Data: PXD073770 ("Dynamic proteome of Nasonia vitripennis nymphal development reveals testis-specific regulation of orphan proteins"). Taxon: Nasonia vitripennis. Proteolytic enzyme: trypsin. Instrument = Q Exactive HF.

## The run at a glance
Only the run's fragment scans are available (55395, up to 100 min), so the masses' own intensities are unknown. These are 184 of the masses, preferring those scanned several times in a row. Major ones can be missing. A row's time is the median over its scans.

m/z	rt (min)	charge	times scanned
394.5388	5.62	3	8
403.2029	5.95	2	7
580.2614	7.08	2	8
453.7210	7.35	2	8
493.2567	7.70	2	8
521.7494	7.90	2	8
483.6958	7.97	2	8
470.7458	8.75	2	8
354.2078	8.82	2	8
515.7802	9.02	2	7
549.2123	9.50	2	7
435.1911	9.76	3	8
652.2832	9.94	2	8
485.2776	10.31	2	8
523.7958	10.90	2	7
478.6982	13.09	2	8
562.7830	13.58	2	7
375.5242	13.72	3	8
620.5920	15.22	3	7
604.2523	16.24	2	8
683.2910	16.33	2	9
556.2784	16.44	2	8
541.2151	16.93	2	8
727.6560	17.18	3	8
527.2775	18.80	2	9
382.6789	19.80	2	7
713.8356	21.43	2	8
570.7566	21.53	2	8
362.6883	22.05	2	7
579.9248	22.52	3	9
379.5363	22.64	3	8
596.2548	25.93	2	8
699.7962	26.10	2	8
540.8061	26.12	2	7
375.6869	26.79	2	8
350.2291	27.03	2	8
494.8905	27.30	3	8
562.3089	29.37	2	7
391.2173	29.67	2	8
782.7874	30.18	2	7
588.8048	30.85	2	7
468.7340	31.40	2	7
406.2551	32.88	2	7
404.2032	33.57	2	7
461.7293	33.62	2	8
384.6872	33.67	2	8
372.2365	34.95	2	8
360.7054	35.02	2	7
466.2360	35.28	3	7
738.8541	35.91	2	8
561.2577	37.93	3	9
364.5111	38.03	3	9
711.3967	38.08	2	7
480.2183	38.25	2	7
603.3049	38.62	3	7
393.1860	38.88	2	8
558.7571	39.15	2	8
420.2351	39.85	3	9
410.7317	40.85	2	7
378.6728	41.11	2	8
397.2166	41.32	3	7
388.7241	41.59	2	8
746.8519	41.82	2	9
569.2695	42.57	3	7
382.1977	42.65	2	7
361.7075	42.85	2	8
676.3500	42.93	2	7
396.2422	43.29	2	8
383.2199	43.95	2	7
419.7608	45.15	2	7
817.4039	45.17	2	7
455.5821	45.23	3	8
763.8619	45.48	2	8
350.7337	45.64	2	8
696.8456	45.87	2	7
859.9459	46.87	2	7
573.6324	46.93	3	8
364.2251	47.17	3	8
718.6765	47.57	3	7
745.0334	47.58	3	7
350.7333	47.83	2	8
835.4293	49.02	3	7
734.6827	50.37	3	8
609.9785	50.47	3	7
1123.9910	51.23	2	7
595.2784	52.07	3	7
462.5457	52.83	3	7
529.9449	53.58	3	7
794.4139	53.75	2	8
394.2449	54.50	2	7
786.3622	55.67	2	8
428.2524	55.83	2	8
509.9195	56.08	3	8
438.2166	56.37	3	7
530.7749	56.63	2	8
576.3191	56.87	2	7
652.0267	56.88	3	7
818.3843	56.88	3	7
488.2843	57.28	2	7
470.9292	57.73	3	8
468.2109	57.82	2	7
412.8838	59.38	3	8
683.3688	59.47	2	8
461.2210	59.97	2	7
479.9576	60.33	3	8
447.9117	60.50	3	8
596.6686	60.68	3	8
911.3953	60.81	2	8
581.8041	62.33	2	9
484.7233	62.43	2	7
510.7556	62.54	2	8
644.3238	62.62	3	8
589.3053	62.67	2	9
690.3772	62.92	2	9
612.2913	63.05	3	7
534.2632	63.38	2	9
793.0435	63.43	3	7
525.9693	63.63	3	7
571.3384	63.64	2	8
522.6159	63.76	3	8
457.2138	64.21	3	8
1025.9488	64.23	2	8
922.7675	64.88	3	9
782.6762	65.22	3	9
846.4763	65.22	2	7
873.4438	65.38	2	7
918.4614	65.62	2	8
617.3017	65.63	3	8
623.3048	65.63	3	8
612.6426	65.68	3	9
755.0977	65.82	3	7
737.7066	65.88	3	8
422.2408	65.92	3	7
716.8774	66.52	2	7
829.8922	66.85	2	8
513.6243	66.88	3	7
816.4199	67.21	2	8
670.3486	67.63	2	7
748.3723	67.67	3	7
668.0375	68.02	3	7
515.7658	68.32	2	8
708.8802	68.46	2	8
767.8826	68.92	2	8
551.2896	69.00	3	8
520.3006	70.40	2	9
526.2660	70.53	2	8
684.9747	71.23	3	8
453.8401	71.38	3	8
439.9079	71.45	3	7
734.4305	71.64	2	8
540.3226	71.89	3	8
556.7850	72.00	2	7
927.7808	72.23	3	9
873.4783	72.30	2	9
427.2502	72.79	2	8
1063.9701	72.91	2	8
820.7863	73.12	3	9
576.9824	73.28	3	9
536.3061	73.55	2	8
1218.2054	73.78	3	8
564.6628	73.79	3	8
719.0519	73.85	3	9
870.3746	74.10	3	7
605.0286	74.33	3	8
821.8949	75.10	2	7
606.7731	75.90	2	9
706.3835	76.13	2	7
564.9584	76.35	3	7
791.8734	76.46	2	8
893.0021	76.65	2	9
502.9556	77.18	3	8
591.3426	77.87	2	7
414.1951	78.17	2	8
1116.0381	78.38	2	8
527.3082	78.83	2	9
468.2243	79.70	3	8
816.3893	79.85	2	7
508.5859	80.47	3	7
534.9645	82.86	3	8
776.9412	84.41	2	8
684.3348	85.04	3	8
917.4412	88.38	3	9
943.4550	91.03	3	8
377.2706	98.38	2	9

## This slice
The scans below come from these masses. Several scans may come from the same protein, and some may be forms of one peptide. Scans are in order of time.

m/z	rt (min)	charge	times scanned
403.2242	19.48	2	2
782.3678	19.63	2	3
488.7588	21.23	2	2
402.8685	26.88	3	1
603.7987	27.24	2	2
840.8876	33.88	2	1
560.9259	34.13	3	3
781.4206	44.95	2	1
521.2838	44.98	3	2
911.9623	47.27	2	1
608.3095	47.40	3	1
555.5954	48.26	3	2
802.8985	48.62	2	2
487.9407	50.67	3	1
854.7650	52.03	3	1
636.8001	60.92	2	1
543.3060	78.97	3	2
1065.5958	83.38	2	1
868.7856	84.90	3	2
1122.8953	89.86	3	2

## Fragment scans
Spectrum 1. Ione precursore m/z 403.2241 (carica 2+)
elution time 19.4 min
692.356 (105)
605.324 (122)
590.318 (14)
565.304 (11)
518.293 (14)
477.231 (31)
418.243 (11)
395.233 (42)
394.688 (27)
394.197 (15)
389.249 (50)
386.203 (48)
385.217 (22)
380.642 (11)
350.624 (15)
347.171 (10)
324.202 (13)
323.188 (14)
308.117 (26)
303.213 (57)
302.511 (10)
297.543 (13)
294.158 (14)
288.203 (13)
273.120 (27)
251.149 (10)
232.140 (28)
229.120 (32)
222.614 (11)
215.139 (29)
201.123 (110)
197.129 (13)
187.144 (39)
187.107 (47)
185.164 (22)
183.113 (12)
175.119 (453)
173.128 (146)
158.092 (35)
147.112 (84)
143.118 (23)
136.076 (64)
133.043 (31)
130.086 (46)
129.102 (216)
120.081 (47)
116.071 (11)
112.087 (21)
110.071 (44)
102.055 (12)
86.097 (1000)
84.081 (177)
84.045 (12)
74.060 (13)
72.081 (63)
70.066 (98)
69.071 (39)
Plausible peptides:
- ISSETLR - secure, 99%
Protein: Cytochrome b-c1 complex subunit 2, mitochondrial (100124277, A0A7M6UFT2)
Fragment matches: 74.060 (imm(T)) | 84.045 (imm(E-18)) | 86.097 (imm(L/I)) | 102.055 (imm(E)) | 112.087 (imm(R-17)) | 158.092 (y_1-17) | 173.128 (a_2) | 175.119 (y_1) | 183.113 (b_2-18) | 187.144 (int TL-28) | 197.129 (int TL-18) | 201.123 (b_2) | 215.139 (int TL) | 288.203 (y_2) | 294.158 (y_5-18^2+) | 389.249 (y_3) | 518.293 (y_4) | 605.324 (y_5) | 692.356 (y_6)

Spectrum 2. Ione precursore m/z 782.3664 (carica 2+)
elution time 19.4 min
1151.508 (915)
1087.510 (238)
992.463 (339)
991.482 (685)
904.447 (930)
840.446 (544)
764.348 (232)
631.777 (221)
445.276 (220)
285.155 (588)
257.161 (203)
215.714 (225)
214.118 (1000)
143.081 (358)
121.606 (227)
Plausible peptides:
- AAAAQC(cam)SPM(ox)TNANIK - secure, 98%
Protein: Cytochrome b-c1 complex subunit 2, mitochondrial (100124277, A0A7M6UFT2)
Fragment matches: 143.081 (b_2) | 214.118 (b_3) | 257.161 (a_4) | 285.155 (b_4) | 445.276 (y_4) | 631.777 (y_11-17^2+) | 904.447 (y_8) | 991.482 (y_9) | 1087.510 (y_10-64) | 1151.508 (y_10)

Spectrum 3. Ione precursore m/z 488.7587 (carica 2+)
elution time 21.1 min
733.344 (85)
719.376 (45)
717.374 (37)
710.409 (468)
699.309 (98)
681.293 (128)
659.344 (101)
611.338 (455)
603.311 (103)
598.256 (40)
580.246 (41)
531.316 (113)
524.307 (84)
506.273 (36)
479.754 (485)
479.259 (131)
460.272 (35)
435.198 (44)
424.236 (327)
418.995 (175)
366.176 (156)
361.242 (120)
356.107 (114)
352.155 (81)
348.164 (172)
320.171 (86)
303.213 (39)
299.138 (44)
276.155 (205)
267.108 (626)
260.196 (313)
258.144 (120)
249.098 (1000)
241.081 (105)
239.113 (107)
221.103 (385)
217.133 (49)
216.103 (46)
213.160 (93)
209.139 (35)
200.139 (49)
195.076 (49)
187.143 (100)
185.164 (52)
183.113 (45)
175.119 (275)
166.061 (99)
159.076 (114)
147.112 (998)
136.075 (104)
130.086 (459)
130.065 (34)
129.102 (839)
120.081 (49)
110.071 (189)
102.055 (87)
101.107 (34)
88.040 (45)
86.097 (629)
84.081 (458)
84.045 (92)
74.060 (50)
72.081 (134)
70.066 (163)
Plausible peptides:
- EHVSYTLK - secure, 99%
Protein: Cytochrome b-c1 complex subunit 2, mitochondrial (100124277, A0A7M6UFT2)
Fragment matches: 72.081 (imm(V)) | 74.060 (imm(T)) | 84.045 (imm(E-18)) | 84.081 (imm(K-17)) | 86.097 (imm(L/I)) | 101.107 (imm(K)) | 102.055 (a_1) | 110.071 (imm(H)) | 129.102 (y_1-18) | 130.086 (y_1-17) | 136.075 (imm(Y)) | 147.112 (y_1) | 239.113 (a_2) | 249.098 (b_2-18) | 260.196 (y_2) | 267.108 (b_2) | 348.164 (b_3-18) | 361.242 (y_3) | 366.176 (b_3) | 424.236 (y_7^2+) | 435.198 (b_4-18) | 479.754 (parent-18^2+) | 524.307 (y_4) | 598.256 (b_5-18) | 611.338 (y_5) | 699.309 (b_6-18) | 710.409 (y_6)

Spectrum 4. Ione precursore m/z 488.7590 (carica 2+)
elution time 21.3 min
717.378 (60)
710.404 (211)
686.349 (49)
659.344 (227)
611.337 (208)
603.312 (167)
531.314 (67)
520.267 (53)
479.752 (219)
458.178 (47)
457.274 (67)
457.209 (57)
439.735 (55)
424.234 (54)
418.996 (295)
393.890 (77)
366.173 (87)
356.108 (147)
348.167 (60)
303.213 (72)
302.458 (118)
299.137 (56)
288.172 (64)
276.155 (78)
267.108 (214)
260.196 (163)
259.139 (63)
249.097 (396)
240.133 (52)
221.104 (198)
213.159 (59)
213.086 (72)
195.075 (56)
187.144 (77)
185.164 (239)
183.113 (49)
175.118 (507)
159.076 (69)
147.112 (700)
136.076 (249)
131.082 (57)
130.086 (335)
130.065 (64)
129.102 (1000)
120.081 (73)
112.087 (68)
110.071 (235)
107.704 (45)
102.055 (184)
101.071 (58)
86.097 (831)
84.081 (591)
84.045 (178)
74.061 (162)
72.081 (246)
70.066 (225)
The same precursor as scan 3 and at about the same time. Shared peaks include that scan's b_2, b_3, y_1, y_2, y_5, y_6 and y_7^2+.
Plausible peptides:
- EHVSYTLK - secure, 99%
Protein: Cytochrome b-c1 complex subunit 2, mitochondrial (100124277, A0A7M6UFT2)
Fragment matches: 72.081 (imm(V)) | 74.061 (imm(T)) | 84.045 (imm(E-18)) | 84.081 (imm(K-17)) | 86.097 (imm(L/I)) | 102.055 (a_1) | 110.071 (imm(H)) | 129.102 (y_1-18) | 130.086 (y_1-17) | 136.076 (imm(Y)) | 147.112 (y_1) | 249.097 (b_2-18) | 260.196 (y_2) | 267.108 (b_2) | 348.167 (b_3-18) | 366.173 (b_3) | 424.234 (y_7^2+) | 479.752 (parent-18^2+) | 611.337 (y_5) | 710.404 (y_6)

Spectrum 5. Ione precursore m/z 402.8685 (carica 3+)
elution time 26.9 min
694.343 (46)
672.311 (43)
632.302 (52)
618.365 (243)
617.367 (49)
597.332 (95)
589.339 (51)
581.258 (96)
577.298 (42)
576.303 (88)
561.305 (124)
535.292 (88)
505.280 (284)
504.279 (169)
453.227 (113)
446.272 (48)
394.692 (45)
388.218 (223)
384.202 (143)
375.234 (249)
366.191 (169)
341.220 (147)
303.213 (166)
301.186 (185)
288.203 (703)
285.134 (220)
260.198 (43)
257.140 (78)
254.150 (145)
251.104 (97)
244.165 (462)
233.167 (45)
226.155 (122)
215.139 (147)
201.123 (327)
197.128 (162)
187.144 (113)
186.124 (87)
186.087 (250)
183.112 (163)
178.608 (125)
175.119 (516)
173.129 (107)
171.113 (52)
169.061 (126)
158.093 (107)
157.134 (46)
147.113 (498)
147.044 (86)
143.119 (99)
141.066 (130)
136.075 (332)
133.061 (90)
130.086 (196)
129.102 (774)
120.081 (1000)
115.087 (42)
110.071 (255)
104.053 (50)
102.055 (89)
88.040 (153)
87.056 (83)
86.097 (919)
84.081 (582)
Plausible peptides:
- HFVSSNFSGPK - secure, 99%
Protein: Cytochrome b-c1 complex subunit 2, mitochondrial (100124277, A0A7M6UFT2)
Fragment matches: 84.081 (imm(K-17)) | 87.056 (imm(N)) | 110.071 (imm(H)) | 120.081 (imm(F)) | 129.102 (y_1-18) | 130.086 (y_1-17) | 147.113 (y_1) | 226.155 (y_2-18) | 244.165 (y_2) | 257.140 (a_2) | 285.134 (b_2) | 301.186 (y_3) | 366.191 (b_3-18) | 384.202 (b_3) | 388.218 (y_4) | 453.227 (b_4-18) | 535.292 (y_5) | 632.302 (y_6-17) | 672.311 (b_6)

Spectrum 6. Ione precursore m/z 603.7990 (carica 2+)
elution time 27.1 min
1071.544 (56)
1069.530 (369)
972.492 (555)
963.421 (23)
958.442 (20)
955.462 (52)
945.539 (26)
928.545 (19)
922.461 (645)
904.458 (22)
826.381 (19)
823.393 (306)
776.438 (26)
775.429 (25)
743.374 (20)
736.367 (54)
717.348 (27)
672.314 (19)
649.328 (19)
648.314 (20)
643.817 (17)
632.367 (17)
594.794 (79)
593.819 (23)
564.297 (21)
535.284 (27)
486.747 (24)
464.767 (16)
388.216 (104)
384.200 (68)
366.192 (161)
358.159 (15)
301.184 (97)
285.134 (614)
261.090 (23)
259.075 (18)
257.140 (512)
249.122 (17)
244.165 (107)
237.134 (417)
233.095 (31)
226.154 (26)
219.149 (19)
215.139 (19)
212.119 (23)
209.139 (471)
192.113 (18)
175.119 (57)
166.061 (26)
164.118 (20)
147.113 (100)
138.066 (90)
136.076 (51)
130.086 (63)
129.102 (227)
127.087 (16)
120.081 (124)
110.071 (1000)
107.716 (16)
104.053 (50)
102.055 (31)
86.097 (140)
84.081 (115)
Same neutral mass as scan 5, in a different charge state and at about the same time. Recurring here: scan 5's b_2, b_3, b_6, y_1, y_2, y_3, y_4 and y_5.
Plausible peptides:
- HFVSSNFSGPK - secure, 99%
Protein: Cytochrome b-c1 complex subunit 2, mitochondrial (100124277, A0A7M6UFT2)
Fragment matches: 84.081 (imm(K-17)) | 110.071 (imm(H)) | 120.081 (imm(F)) | 129.102 (y_1-18) | 130.086 (y_1-17) | 147.113 (y_1) | 226.154 (y_2-18) | 244.165 (y_2) | 257.140 (a_2) | 285.134 (b_2) | 301.184 (y_3) | 366.192 (b_3-18) | 384.200 (b_3) | 388.216 (y_4) | 535.284 (y_5) | 594.794 (parent-18^2+) | 649.328 (y_6) | 672.314 (b_6) | 736.367 (y_7) | 823.393 (y_8) | 904.458 (y_9-18) | 922.461 (y_9) | 963.421 (b_9) | 1069.530 (y_10)

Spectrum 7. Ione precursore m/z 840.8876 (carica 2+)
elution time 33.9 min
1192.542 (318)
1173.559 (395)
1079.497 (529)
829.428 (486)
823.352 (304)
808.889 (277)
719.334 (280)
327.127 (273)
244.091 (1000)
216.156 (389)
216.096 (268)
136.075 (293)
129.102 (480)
Plausible peptides:
- NETYDTQGISHM(ox)LR - uncertain, 60%
- anything else - uncertain, 40%
Protein: Cytochrome b-c1 complex subunit 2, mitochondrial (100124277, A0A7M6UFT2), if the peptide is right
Fragment matches: 136.075 (imm(Y)) | 216.096 (a_2) | 244.091 (b_2) | 327.127 (b_3-18) | 719.334 (y_12^2+) | 808.889 (parent-64^2+) | 829.428 (y_7) | 1173.559 (y_10)

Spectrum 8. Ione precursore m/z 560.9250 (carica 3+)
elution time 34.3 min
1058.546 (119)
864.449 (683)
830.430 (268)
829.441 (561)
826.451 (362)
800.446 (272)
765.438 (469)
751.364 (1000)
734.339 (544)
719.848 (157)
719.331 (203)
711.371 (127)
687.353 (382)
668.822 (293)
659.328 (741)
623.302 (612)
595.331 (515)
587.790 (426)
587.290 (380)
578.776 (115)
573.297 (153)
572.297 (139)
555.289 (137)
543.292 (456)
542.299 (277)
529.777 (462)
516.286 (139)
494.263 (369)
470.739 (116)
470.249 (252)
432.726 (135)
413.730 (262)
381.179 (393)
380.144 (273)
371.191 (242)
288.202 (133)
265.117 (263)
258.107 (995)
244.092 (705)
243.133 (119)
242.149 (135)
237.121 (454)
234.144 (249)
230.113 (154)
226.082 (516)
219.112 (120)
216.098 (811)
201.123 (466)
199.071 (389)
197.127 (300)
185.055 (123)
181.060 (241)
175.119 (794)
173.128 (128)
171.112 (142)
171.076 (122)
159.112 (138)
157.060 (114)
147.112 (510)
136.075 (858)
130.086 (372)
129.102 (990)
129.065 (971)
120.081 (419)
Plausible peptides:
- NETYDTQGISHM(ox)LR - secure, 99%
Protein: Cytochrome b-c1 complex subunit 2, mitochondrial (100124277, A0A7M6UFT2)
Fragment matches: 136.075 (imm(Y)) | 175.119 (y_1) | 216.098 (a_2) | 226.082 (b_2-18) | 244.092 (b_2) | 288.202 (y_2) | 380.144 (int TYD) | 470.249 (y_8-18^2+) | 470.739 (y_8-17^2+) | 529.777 (y_9^2+) | 555.289 (y_10-64^2+) | 572.297 (y_4) | 578.776 (y_10-17^2+) | 587.290 (y_10^2+) | 587.790 (y_10^2+ isotope) | 595.331 (y_5-64) | 659.328 (y_5) | 668.822 (y_11^2+) | 719.331 (y_12^2+) | 765.438 (y_7-64) | 829.441 (y_7) | 1058.546 (y_9)
Probable second peptide in the scan: GAELQELM(ox)SK, 2+, precursor 561.28. Ions: 129.065 (b_2) | 147.112 (y_1) | 234.144 (y_2) | 258.107 (b_3) | 371.191 (b_4) | 381.179 (y_3) | 494.263 (y_4) | 623.302 (y_5) | 751.364 (y_6) | 864.449 (y_7)

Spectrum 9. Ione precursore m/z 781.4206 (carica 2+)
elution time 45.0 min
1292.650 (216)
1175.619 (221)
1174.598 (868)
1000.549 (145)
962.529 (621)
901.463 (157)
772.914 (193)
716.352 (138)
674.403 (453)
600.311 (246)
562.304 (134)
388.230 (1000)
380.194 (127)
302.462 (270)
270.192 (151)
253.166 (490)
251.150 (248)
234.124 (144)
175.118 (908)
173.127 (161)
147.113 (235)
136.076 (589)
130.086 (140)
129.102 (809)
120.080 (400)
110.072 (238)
Plausible peptides:
- LRYEVSTIPDNVR - secure, 99%
Protein: Cytochrome b-c1 complex subunit 2, mitochondrial (100124277, A0A7M6UFT2)
Fragment matches: 136.076 (imm(Y)) | 175.118 (y_1) | 253.166 (b_2-17) | 270.192 (b_2) | 388.230 (y_3) | 562.304 (b_4) | 600.311 (y_5) | 716.352 (y_12-17^2+) | 772.914 (parent-17^2+) | 901.463 (y_8) | 962.529 (b_8) | 1000.549 (y_9) | 1174.598 (b_10) | 1292.650 (y_11)

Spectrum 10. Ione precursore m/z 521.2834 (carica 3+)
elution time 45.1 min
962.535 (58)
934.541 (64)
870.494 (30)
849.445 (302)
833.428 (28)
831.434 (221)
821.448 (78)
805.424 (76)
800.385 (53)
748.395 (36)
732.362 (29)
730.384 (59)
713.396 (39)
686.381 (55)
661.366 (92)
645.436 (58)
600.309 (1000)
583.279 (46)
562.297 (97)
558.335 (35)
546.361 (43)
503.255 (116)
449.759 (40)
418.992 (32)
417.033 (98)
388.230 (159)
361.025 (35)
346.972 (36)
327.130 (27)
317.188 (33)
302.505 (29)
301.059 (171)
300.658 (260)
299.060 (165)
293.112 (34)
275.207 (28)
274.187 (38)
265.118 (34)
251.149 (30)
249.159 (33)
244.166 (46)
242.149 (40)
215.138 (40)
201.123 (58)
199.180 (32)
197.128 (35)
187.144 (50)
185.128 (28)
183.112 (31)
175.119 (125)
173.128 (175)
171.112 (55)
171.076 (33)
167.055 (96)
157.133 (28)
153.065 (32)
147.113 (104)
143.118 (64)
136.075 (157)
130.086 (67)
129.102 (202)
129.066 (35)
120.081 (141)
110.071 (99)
The same neutral mass as scan 9, at another charge and at about the same time. Recurring here: scan 9's b_4, b_8, y_1, y_3 and y_5.
Plausible peptides:
- LRYEVSTIPDNVR - secure, 99%
Protein: Cytochrome b-c1 complex subunit 2, mitochondrial (100124277, A0A7M6UFT2)
Fragment matches: 136.075 (imm(Y)) | 175.119 (y_1) | 187.144 (int TI-28) | 197.128 (int TI-18) | 215.138 (int TI) | 265.118 (int YE-28) | 274.187 (y_2) | 293.112 (int YE) | 300.658 (y_5^2+) | 327.130 (int PDN) | 388.230 (y_3) | 503.255 (y_4) | 562.297 (b_4) | 583.279 (y_5-17) | 600.309 (y_5) | 661.366 (b_5) | 713.396 (y_6) | 730.384 (b_6-18) | 748.395 (b_6) | 821.448 (a_7) | 831.434 (b_7-18) | 849.445 (b_7) | 962.535 (b_8)

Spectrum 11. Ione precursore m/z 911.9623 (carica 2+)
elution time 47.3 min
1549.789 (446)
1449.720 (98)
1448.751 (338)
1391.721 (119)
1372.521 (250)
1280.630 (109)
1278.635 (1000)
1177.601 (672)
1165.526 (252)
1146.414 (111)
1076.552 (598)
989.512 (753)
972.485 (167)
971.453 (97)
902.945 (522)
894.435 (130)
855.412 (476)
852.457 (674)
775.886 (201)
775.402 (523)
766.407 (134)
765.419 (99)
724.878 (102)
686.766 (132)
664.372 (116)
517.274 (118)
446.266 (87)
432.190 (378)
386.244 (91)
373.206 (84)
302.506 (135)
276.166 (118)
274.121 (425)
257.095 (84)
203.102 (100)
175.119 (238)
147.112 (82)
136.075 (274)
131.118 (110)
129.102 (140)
Plausible peptides:
- IC(cam)TGLTTSHSTAFGITR - secure, 99%
Protein: Cytochrome b-c1 complex subunit 2, mitochondrial (100124277, A0A7M6UFT2)
Fragment matches: 175.119 (y_1) | 203.102 (int TT) | 274.121 (b_2) | 276.166 (y_2) | 373.206 (int TGLT) | 432.190 (b_4) | 446.266 (y_4) | 664.372 (y_6) | 724.878 (y_14^2+) | 765.419 (y_7) | 766.407 (y_15-18^2+) | 775.402 (y_15^2+) | 852.457 (y_8) | 855.412 (y_16^2+) | 902.945 (parent-18^2+) | 971.453 (b_9) | 972.485 (y_9-17) | 989.512 (y_9) | 1076.552 (y_10) | 1177.601 (y_11) | 1278.635 (y_12) | 1391.721 (y_13) | 1448.751 (y_14) | 1549.789 (y_15)

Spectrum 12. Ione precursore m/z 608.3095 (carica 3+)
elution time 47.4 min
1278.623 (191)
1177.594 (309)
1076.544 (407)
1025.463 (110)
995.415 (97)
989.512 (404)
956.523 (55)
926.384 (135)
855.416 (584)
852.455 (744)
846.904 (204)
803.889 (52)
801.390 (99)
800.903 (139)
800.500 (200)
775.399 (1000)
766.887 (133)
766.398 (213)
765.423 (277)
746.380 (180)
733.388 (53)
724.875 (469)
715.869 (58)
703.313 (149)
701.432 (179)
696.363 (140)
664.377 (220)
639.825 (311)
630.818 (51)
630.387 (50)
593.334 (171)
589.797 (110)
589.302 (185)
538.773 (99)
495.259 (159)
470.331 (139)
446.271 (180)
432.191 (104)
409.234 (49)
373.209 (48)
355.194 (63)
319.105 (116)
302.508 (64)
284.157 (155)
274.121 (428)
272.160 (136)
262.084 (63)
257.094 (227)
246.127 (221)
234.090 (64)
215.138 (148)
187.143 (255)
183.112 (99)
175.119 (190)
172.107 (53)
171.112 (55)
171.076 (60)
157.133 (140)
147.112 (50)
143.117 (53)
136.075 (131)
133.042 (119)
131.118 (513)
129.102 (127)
The same neutral mass as scan 11, at another charge and at about the same time. Recurring here: that scan's y_7, y_8, y_9, y_10, y_11, y_14^2+, y_15^2+ and y_16^2+.
Plausible peptides:
- IC(cam)TGLTTSHSTAFGITR - secure, 99%
Protein: Cytochrome b-c1 complex subunit 2, mitochondrial (100124277, A0A7M6UFT2)
Fragment matches: 133.042 (imm(C(cam))) | 143.117 (int GL-28) | 171.112 (int GL) | 175.119 (y_1) | 187.143 (int LT-28) | 215.138 (int LT) | 234.090 (int C(cam)T-28) | 246.127 (a_2) | 262.084 (int C(cam)T) | 272.160 (int TGL) | 274.121 (b_2) | 319.105 (int C(cam)TG) | 373.209 (int TGLT) | 432.191 (b_4) | 446.271 (y_4) | 495.259 (y_9^2+) | 538.773 (y_10^2+) | 589.302 (y_11^2+) | 593.334 (y_5) | 630.818 (y_12-18^2+) | 639.825 (y_12^2+) | 664.377 (y_6) | 696.363 (y_13^2+) | 715.869 (y_14-18^2+) | 724.875 (y_14^2+) | 765.423 (y_7) | 766.398 (y_15-18^2+) | 766.887 (y_15-17^2+) | 775.399 (y_15^2+) | 846.904 (y_16-17^2+) | 852.455 (y_8) | 855.416 (y_16^2+) | 989.512 (y_9) | 1076.544 (y_10) | 1177.594 (y_11)
Probable second peptide in the scan: HTSNSNLDGVVAEVVKR, 3+, precursor 608.99. Ions: 630.387 (y_5) | 701.432 (y_6) | 800.500 (y_7) | 1025.463 (b_10)

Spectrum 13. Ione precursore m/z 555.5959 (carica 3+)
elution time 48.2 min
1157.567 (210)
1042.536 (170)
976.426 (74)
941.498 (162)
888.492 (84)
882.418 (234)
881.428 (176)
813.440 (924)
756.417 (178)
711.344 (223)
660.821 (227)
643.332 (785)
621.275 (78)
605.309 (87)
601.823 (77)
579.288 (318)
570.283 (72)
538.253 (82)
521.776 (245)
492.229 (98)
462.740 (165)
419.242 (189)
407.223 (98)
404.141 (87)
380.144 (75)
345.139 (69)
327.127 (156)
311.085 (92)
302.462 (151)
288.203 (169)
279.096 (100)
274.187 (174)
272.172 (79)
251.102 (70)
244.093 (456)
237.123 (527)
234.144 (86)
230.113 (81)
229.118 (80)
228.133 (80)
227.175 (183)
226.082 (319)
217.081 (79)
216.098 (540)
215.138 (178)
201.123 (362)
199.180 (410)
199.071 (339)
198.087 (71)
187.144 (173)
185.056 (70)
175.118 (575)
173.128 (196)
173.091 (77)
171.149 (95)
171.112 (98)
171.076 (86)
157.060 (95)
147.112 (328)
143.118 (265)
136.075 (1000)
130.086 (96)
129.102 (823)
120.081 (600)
Compared with scan 8, the neutral mass is about 15.99 Da lighter. The peaks in common include that scan's b_2, y_1 and y_2. Shifted by that mass, divided by the ion's charge: that scan's y_5 to 643.332, y_7 to 813.440, y_9 to 1042.536, y_9^2+ to 521.776, y_10^2+ to 579.288.
Plausible peptides:
- NETYDTQGISHMLR - secure, 99%
Protein: Cytochrome b-c1 complex subunit 2, mitochondrial (100124277, A0A7M6UFT2)
Fragment matches: 136.075 (imm(Y)) | 143.118 (int GI-28) | 171.112 (int GI) | 173.128 (int IS-28) | 175.118 (y_1) | 199.071 (int DT-18) | 201.123 (int IS) | 216.098 (a_2) | 217.081 (int DT) | 226.082 (b_2-18) | 230.113 (int TQ) | 244.093 (b_2) | 251.102 (int YD-28) | 279.096 (int YD) | 288.203 (y_2) | 327.127 (b_3-18) | 345.139 (b_3) | 380.144 (int TYD) | 407.223 (y_7^2+) | 419.242 (y_3) | 462.740 (y_8-17^2+) | 521.776 (y_9^2+) | 570.283 (y_10-18^2+) | 579.288 (y_10^2+) | 643.332 (y_5) | 660.821 (y_11^2+) | 711.344 (y_12^2+) | 756.417 (y_6) | 813.440 (y_7) | 941.498 (y_8) | 1042.536 (y_9) | 1157.567 (y_10)

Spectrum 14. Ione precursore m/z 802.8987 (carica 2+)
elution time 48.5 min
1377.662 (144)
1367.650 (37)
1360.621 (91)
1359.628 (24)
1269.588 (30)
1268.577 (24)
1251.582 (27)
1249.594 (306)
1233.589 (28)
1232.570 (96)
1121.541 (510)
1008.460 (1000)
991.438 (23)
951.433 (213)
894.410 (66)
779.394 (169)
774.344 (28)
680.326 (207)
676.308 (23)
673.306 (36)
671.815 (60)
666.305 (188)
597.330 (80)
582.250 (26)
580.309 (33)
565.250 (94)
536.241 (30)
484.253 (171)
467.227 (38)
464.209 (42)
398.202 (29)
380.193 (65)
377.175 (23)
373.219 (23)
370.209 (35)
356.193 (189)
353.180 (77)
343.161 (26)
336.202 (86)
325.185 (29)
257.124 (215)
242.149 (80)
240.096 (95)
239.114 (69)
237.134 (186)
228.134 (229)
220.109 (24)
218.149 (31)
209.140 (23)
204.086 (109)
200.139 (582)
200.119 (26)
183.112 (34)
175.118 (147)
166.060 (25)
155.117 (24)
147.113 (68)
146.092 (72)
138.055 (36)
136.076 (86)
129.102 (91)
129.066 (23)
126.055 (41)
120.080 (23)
Plausible peptides:
- NIQQLGGDLTTSSDR - secure, 99%
Protein: Cytochrome b-c1 complex subunit 2, mitochondrial (100124277, A0A7M6UFT2)
Fragment matches: 175.118 (y_1) | 200.139 (a_2) | 228.134 (b_2) | 242.149 (int IQ) | 257.124 (int QQ) | 343.161 (int LGGD) | 356.193 (b_3) | 370.209 (int IQQ) | 377.175 (y_3) | 464.209 (y_4) | 467.227 (b_4-17) | 484.253 (b_4) | 565.250 (y_5) | 580.309 (b_5-17) | 597.330 (b_5) | 666.305 (y_6) | 680.326 (y_13-18^2+) | 779.394 (y_7) | 894.410 (y_8) | 951.433 (y_9) | 991.438 (y_10-17) | 1008.460 (y_10) | 1121.541 (y_11) | 1232.570 (y_12-17) | 1249.594 (y_12) | 1359.628 (y_13-18) | 1360.621 (y_13-17) | 1377.662 (y_13)

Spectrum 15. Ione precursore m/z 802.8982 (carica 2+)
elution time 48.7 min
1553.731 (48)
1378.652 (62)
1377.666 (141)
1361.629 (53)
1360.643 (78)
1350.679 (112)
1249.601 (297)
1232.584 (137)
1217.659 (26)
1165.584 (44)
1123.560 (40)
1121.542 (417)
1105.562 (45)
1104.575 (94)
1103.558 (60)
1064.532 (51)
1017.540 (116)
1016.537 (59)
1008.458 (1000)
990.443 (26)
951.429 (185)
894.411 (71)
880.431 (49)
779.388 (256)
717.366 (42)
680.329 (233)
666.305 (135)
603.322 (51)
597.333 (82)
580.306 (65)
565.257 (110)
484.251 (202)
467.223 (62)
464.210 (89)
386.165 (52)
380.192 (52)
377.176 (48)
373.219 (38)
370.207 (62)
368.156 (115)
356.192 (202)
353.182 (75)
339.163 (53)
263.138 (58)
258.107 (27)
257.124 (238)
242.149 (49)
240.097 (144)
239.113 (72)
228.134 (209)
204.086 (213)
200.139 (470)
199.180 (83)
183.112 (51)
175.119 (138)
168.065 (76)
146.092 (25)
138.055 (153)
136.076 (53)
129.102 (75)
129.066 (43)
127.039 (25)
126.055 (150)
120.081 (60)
Same precursor as scan 14 and at about the same time. Shared peaks include that scan's y_6, y_7, y_8, y_9, y_10, y_11, y_12 and y_13.
Plausible peptides:
- NIQQLGGDLTTSSDR - secure, 99%
Protein: Cytochrome b-c1 complex subunit 2, mitochondrial (100124277, A0A7M6UFT2)
Fragment matches: 175.119 (y_1) | 200.139 (a_2) | 228.134 (b_2) | 242.149 (int IQ) | 257.124 (int QQ) | 339.163 (b_3-17) | 356.192 (b_3) | 370.207 (int IQQ) | 377.176 (y_3) | 464.210 (y_4) | 467.223 (b_4-17) | 484.251 (b_4) | 565.257 (y_5) | 580.306 (b_5-17) | 597.333 (b_5) | 666.305 (y_6) | 680.329 (y_13-18^2+) | 779.388 (y_7) | 894.411 (y_8) | 951.429 (y_9) | 990.443 (y_10-18) | 1008.458 (y_10) | 1121.542 (y_11) | 1232.584 (y_12-17) | 1249.601 (y_12) | 1360.643 (y_13-17) | 1377.666 (y_13)

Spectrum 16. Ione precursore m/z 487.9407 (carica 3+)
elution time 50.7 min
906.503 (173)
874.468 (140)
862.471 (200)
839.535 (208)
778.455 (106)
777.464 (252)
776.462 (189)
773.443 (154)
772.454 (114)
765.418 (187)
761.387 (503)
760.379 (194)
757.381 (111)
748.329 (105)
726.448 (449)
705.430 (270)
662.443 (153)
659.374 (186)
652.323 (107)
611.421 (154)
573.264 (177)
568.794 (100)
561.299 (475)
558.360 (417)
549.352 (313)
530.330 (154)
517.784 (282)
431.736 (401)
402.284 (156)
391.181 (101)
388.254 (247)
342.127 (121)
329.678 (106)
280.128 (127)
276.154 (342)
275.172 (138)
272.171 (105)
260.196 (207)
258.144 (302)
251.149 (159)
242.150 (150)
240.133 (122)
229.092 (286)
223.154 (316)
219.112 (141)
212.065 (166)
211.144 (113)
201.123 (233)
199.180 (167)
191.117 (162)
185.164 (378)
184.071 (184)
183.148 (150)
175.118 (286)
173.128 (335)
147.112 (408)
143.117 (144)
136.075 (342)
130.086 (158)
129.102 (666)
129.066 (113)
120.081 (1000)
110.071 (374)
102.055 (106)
Plausible peptides:
- NQKDSIAFAVLQK - secure, 99%
Protein: Cytochrome b-c1 complex subunit 2, mitochondrial (100124277, A0A7M6UFT2)
Fragment matches: 120.081 (imm(F)) | 129.102 (y_1-18) | 130.086 (y_1-17) | 147.112 (y_1) | 258.144 (y_2-17) | 275.172 (y_2) | 388.254 (y_3) | 558.360 (y_5) | 573.264 (b_5) | 705.430 (y_6) | 757.381 (b_7) | 776.462 (y_7)
Probable second peptide in the scan: NNLSGAEDLFVRK, 3+, precursor 488.26. Ions: 229.092 (b_2) | 402.284 (y_3) | 549.352 (y_4) | 777.464 (y_6) | 906.503 (y_7)

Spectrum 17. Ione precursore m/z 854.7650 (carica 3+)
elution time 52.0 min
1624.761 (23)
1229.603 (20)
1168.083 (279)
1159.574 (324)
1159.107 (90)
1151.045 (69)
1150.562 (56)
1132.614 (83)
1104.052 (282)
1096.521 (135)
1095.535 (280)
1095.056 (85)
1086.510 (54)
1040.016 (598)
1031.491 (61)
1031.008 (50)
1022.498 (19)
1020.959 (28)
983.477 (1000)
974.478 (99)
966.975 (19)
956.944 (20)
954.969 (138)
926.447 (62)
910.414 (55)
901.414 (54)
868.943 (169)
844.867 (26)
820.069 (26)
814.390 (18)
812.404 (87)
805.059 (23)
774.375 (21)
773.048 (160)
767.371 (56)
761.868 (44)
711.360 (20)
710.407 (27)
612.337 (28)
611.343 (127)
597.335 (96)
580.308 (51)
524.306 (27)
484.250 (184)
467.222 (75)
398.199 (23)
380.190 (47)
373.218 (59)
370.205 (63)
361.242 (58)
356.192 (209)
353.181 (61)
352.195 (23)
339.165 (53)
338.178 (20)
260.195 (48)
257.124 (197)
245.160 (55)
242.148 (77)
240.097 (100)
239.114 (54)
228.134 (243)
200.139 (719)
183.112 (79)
Against scan 14, the neutral mass is about 957.49 Da heavier. Recurring here: scan 14's b_2, b_3, b_4 and b_5. Moved by the same mass: that scan's y_1 to 1132.614 (y_9 here).
Plausible peptides:
- NIQQLGGDLTTSSDREHVSYTLK - secure, 99%
Protein: Cytochrome b-c1 complex subunit 2, mitochondrial (100124277, A0A7M6UFT2)
Fragment matches: 200.139 (a_2) | 228.134 (b_2) | 242.148 (int IQ) | 257.124 (int QQ) | 260.195 (y_2) | 338.178 (b_3-18) | 339.165 (b_3-17) | 356.192 (b_3) | 361.242 (y_3) | 370.205 (int IQQ) | 467.222 (b_4-17) | 484.250 (b_4) | 524.306 (y_4) | 580.308 (b_5-17) | 597.335 (b_5) | 611.343 (y_5) | 710.407 (y_6) | 711.360 (y_12^2+) | 761.868 (y_13^2+) | 812.404 (y_14^2+) | 868.943 (y_15^2+) | 926.447 (y_16^2+) | 954.969 (y_17^2+) | 974.478 (y_18-18^2+) | 983.477 (y_18^2+) | 1031.008 (y_19-18^2+) | 1031.491 (y_19-17^2+) | 1040.016 (y_19^2+) | 1095.056 (y_20-18^2+) | 1095.535 (y_20-17^2+) | 1104.052 (y_20^2+) | 1132.614 (y_9) | 1159.574 (y_21-17^2+) | 1168.083 (y_21^2+) | 1229.603 (y_10-18)

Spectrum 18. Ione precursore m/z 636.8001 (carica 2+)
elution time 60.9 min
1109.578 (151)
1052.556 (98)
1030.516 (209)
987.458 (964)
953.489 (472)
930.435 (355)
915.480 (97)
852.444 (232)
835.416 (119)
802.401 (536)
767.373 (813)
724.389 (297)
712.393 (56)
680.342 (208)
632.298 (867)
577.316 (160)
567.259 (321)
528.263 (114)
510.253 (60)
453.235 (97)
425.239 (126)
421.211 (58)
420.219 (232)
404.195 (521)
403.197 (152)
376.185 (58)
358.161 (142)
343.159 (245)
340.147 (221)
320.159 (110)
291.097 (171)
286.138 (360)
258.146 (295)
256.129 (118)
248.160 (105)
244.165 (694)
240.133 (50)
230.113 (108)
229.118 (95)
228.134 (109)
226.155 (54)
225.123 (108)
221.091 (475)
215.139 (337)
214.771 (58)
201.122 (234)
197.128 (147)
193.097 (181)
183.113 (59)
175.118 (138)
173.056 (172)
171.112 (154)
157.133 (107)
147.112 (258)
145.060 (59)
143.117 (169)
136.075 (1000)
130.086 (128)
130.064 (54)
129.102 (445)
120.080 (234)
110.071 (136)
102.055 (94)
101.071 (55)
Plausible peptides:
- DGLGYSLYC(cam)PK - secure, 99%
Protein: Cytochrome b-c1 complex subunit 2, mitochondrial (100124277, A0A7M6UFT2)
Fragment matches: 129.102 (y_1-18) | 130.086 (y_1-17) | 136.075 (imm(Y)) | 143.117 (int GL-28) | 145.060 (a_2) | 147.112 (y_1) | 171.112 (int GL) | 173.056 (b_2) | 183.113 (int SL-18) | 201.122 (int SL) | 226.155 (y_2-18) | 228.134 (int GLG) | 244.165 (y_2) | 258.146 (a_3) | 286.138 (b_3) | 343.159 (b_4) | 404.195 (y_3) | 567.259 (y_4) | 680.342 (y_5) | 767.373 (y_6) | 930.435 (y_7) | 987.458 (y_8)
Probable second peptide in the scan: YGVTQFTDLTK, 2+, precursor 636.83. Ions: 221.091 (b_2) | 248.160 (y_2) | 320.159 (b_3) | 577.316 (y_5) | 724.389 (y_6) | 852.444 (y_7) | 953.489 (y_8) | 1052.556 (y_9) | 1109.578 (y_10)

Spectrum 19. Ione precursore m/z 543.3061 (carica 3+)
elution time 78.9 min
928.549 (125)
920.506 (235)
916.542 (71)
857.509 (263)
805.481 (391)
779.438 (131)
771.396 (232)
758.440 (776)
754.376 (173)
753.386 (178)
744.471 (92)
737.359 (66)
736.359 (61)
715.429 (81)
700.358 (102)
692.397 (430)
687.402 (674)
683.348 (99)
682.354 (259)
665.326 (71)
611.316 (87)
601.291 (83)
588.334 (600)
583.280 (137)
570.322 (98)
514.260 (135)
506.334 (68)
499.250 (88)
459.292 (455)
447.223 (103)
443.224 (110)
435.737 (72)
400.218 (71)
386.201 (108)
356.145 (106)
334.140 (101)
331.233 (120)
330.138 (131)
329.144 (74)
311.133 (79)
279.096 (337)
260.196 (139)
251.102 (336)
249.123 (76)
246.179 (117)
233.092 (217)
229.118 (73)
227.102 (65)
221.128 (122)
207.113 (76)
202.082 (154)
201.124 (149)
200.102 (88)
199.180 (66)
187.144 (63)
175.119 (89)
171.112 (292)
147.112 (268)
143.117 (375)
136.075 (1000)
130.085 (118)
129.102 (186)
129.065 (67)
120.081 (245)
Plausible peptides:
- NSQLASVAVAVEGAALK - secure, 99%
Protein: Cytochrome b-c1 complex subunit 2, mitochondrial (100124277, A0A7M6UFT2)
Fragment matches: 129.065 (int GA) | 129.102 (y_1-18) | 130.085 (y_1-17) | 143.117 (int VA-28) | 147.112 (y_1) | 171.112 (int VA) | 200.102 (int GAA) | 201.124 (int VE-28) | 202.082 (b_2) | 229.118 (int VE) | 260.196 (y_2) | 329.144 (int EGAA) | 330.138 (b_3) | 331.233 (y_3) | 400.218 (int SQLA) | 443.224 (b_4) | 459.292 (y_5) | 514.260 (b_5) | 570.322 (y_6-18) | 583.280 (b_6-18) | 588.334 (y_6) | 601.291 (b_6) | 682.354 (b_7-18) | 687.402 (y_7) | 700.358 (b_7) | 753.386 (b_8-18) | 754.376 (b_8-17) | 758.440 (y_8) | 771.396 (b_8) | 857.509 (y_9) | 928.549 (y_10)
Probable second peptide in the scan: YDLGEFLVK, 2+, precursor 542.29. Ions: 246.179 (y_2) | 279.096 (b_2) | 506.334 (y_4) | 692.397 (y_6) | 805.481 (y_7) | 920.506 (y_8)

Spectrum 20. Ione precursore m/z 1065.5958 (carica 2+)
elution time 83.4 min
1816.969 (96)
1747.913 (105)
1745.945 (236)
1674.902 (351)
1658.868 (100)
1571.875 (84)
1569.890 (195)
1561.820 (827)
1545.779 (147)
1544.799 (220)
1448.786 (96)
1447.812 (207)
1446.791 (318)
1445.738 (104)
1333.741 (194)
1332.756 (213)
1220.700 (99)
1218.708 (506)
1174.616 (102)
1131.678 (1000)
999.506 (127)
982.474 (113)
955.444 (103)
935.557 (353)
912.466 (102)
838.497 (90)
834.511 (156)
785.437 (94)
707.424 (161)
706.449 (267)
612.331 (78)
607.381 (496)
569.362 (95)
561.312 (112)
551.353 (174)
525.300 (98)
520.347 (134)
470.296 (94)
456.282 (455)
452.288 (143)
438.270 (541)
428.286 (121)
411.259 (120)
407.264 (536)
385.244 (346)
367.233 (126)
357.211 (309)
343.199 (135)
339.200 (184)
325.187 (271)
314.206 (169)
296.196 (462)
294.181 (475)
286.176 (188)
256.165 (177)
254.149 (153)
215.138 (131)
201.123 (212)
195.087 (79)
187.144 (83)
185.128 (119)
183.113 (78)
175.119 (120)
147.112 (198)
Plausible peptides:
- VTIAAIDNNSPVTQVSIIFK - secure, 99%
Protein: Cytochrome b-c1 complex subunit 2, mitochondrial (100124277, A0A7M6UFT2)
Fragment matches: 147.112 (y_1) | 183.113 (b_2-18) | 185.128 (int IA) | 187.144 (int TI-28) | 201.123 (b_2) | 215.138 (int TI) | 256.165 (int IAA) | 286.176 (int TIA) | 294.181 (y_2) | 296.196 (b_3-18) | 314.206 (b_3) | 357.211 (int TIAA) | 367.233 (b_4-18) | 385.244 (b_4) | 407.264 (y_3) | 428.286 (a_5) | 438.270 (b_5-18) | 456.282 (b_5) | 520.347 (y_4) | 525.300 (int PVTQV) | 551.353 (b_6-18) | 569.362 (b_6) | 607.381 (y_5) | 612.331 (int PVTQVS) | 706.449 (y_6) | 834.511 (y_7) | 935.557 (y_8) | 982.474 (b_10-17) | 999.506 (b_10) | 1131.678 (y_10) | 1218.708 (y_11) | 1332.756 (y_12) | 1446.791 (y_13) | 1544.799 (y_14-17) | 1561.820 (y_14) | 1674.902 (y_15) | 1745.945 (y_16) | 1816.969 (y_17)

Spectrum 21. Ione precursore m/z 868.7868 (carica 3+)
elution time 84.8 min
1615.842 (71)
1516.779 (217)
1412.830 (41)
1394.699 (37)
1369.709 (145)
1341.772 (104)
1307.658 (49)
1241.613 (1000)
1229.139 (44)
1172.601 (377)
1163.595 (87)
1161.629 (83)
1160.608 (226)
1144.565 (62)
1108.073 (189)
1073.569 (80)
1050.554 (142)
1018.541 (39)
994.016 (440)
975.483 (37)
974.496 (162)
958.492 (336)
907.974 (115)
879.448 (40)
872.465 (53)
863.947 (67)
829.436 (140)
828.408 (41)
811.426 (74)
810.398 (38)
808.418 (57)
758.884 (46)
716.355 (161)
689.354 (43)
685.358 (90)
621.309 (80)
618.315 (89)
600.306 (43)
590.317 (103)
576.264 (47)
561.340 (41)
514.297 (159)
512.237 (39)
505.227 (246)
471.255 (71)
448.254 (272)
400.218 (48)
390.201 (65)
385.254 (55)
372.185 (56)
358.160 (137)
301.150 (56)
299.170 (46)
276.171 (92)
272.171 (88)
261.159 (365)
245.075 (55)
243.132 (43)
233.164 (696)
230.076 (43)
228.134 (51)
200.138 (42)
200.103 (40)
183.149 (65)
Plausible peptides:
- FLEDIATAQVFKPWEISDEIPR - secure, 99%
Protein: Cytochrome b-c1 complex subunit 2, mitochondrial (100124277, A0A7M6UFT2)
Fragment matches: 200.103 (int AQ) | 200.138 (int QV-28) | 228.134 (int QV) | 233.164 (a_2) | 243.132 (int LE) | 245.075 (int ED) | 261.159 (b_2) | 272.171 (y_2) | 276.171 (int FK) | 299.170 (int AQV) | 301.150 (int TAQ) | 358.160 (int LED) | 372.185 (b_3-18) | 385.254 (y_3) | 390.201 (b_3) | 400.218 (int TAQV) | 505.227 (b_4) | 514.297 (y_4) | 590.317 (a_5) | 600.306 (b_5-18) | 618.315 (b_5) | 621.309 (y_10^2+) | 685.358 (y_11^2+) | 689.354 (b_6) | 716.355 (y_6) | 758.884 (y_12^2+) | 808.418 (y_13^2+) | 811.426 (y_7-18) | 829.436 (y_7) | 863.947 (y_14-17^2+) | 872.465 (y_14^2+) | 879.448 (b_15-18^2+) | 907.974 (y_15^2+) | 958.492 (y_8) | 994.016 (y_17^2+) | 1050.554 (y_18^2+) | 1108.073 (y_19^2+) | 1144.565 (y_9) | 1163.595 (y_20-18^2+) | 1172.601 (y_20^2+) | 1229.139 (y_21^2+) | 1241.613 (y_10) | 1369.709 (y_11) | 1516.779 (y_12) | 1615.842 (y_13)

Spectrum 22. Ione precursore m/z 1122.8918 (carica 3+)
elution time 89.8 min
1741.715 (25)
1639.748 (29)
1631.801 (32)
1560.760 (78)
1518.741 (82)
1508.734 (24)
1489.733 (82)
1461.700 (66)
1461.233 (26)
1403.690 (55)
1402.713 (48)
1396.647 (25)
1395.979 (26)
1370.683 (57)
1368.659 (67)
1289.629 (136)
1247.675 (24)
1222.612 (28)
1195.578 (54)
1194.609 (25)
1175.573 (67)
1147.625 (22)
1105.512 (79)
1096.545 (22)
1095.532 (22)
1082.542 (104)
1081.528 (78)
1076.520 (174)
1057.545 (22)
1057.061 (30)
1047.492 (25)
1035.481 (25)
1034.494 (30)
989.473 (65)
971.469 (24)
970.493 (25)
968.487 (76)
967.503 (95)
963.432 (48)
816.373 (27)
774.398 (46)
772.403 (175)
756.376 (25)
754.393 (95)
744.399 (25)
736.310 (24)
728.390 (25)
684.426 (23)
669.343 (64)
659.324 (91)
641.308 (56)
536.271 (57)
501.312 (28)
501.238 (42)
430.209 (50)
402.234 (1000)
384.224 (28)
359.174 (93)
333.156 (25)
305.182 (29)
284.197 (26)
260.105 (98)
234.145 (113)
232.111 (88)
Plausible peptides:
- C(cam)VVAATGIPLSELEM(ox)FAASLNVSSQDSAVPASK with an M+1 precursor - secure, 98%
Protein: Cytochrome b-c1 complex subunit 2, mitochondrial (100124277, A0A7M6UFT2)
Fragment matches: 232.111 (a_2) | 234.145 (y_2) | 260.105 (b_2) | 305.182 (y_3) | 359.174 (b_3) | 384.224 (y_4-18) | 402.234 (y_4) | 430.209 (b_4) | 501.312 (y_5) | 641.308 (b_7-18) | 659.324 (b_7) | 669.343 (int PLSELE) | 754.393 (b_8-18) | 756.376 (y_8-18) | 772.403 (b_8) | 774.398 (y_8) | 971.469 (y_10-18) | 989.473 (y_10) | 1076.520 (y_11) | 1175.573 (y_12) | 1289.629 (y_13) | 1402.713 (y_14) | 1489.733 (y_15) | 1560.760 (y_16) | 1631.801 (y_17)

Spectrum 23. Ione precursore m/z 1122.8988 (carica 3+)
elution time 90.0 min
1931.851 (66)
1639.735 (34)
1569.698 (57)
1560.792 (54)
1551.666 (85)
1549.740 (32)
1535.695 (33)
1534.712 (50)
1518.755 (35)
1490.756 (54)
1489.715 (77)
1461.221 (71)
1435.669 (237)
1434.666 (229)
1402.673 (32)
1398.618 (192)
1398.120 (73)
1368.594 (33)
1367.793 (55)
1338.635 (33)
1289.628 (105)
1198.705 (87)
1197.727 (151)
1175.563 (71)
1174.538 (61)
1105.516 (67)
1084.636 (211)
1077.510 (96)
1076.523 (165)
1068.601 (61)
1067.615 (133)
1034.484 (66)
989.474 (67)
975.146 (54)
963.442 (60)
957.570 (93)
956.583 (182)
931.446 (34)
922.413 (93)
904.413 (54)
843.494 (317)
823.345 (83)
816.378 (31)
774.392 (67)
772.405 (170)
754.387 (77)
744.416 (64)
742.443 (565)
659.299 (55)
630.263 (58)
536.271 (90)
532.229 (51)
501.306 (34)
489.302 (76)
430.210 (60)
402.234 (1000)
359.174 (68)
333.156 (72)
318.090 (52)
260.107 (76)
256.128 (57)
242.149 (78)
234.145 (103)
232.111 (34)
Plausible peptides:
- C(cam)VVAATGIPLSELEM(ox)FAASLNVSSQDSAVPASK with an M+1 precursor - probable, 90%
Protein: Cytochrome b-c1 complex subunit 2, mitochondrial (100124277, A0A7M6UFT2)
Fragment matches: 232.111 (a_2) | 234.145 (y_2) | 242.149 (y_5-18^2+) | 256.128 (int PAS) | 260.107 (b_2) | 359.174 (b_3) | 402.234 (y_4) | 430.210 (b_4) | 501.306 (y_5) | 754.387 (b_8-18) | 772.405 (b_8) | 774.392 (y_8) | 989.474 (y_10) | 1076.523 (y_11) | 1289.628 (y_13) | 1560.792 (y_16)

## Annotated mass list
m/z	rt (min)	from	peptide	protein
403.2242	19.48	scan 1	ISSETLR	Cytochrome b-c1 complex subunit 2, mitochondrial (A0A7M6UFT2)
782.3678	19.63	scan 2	AAAAQC(cam)SPM(ox)TNANIK	Cytochrome b-c1 complex subunit 2, mitochondrial (A0A7M6UFT2)
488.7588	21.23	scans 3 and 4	EHVSYTLK	Cytochrome b-c1 complex subunit 2, mitochondrial (A0A7M6UFT2)
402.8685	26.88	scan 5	HFVSSNFSGPK	Cytochrome b-c1 complex subunit 2, mitochondrial (A0A7M6UFT2)
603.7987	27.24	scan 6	HFVSSNFSGPK	Cytochrome b-c1 complex subunit 2, mitochondrial (A0A7M6UFT2)
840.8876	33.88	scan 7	NETYDTQGISHM(ox)LR (uncertain)	Cytochrome b-c1 complex subunit 2, mitochondrial (A0A7M6UFT2), if the peptide is right
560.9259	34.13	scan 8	NETYDTQGISHM(ox)LR	Cytochrome b-c1 complex subunit 2, mitochondrial (A0A7M6UFT2)
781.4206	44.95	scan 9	LRYEVSTIPDNVR	Cytochrome b-c1 complex subunit 2, mitochondrial (A0A7M6UFT2)
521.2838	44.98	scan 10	LRYEVSTIPDNVR	Cytochrome b-c1 complex subunit 2, mitochondrial (A0A7M6UFT2)
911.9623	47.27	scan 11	IC(cam)TGLTTSHSTAFGITR	Cytochrome b-c1 complex subunit 2, mitochondrial (A0A7M6UFT2)
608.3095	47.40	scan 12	IC(cam)TGLTTSHSTAFGITR	Cytochrome b-c1 complex subunit 2, mitochondrial (A0A7M6UFT2)
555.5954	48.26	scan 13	NETYDTQGISHMLR	Cytochrome b-c1 complex subunit 2, mitochondrial (A0A7M6UFT2)
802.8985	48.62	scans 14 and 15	NIQQLGGDLTTSSDR	Cytochrome b-c1 complex subunit 2, mitochondrial (A0A7M6UFT2)
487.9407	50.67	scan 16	NQKDSIAFAVLQK	Cytochrome b-c1 complex subunit 2, mitochondrial (A0A7M6UFT2)
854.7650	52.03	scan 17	NIQQLGGDLTTSSDREHVSYTLK	Cytochrome b-c1 complex subunit 2, mitochondrial (A0A7M6UFT2)
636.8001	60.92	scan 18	DGLGYSLYC(cam)PK	Cytochrome b-c1 complex subunit 2, mitochondrial (A0A7M6UFT2)
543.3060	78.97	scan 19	NSQLASVAVAVEGAALK	Cytochrome b-c1 complex subunit 2, mitochondrial (A0A7M6UFT2)
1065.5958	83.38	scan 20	VTIAAIDNNSPVTQVSIIFK	Cytochrome b-c1 complex subunit 2, mitochondrial (A0A7M6UFT2)
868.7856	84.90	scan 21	FLEDIATAQVFKPWEISDEIPR	Cytochrome b-c1 complex subunit 2, mitochondrial (A0A7M6UFT2)
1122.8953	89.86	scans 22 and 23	C(cam)VVAATGIPLSELEM(ox)FAASLNVSSQDSAVPASK with an M+1 precursor	Cytochrome b-c1 complex subunit 2, mitochondrial (A0A7M6UFT2)

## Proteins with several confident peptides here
- Scans 1, 2, 3, 4, 5, 6, 8, 9, 10, 11, 12, 13, 14, 15, 16, 17, 18, 19, 20, 21, 22 and 23: 15 peptides of Cytochrome b-c1 complex subunit 2, mitochondrial (100124277, A0A7M6UFT2). These scans cover residues 22-36, 42-61, 66-119, 131-165, 177-187, 193-243 and 254-283 of its 441 residues. Scan 7 may belong here too.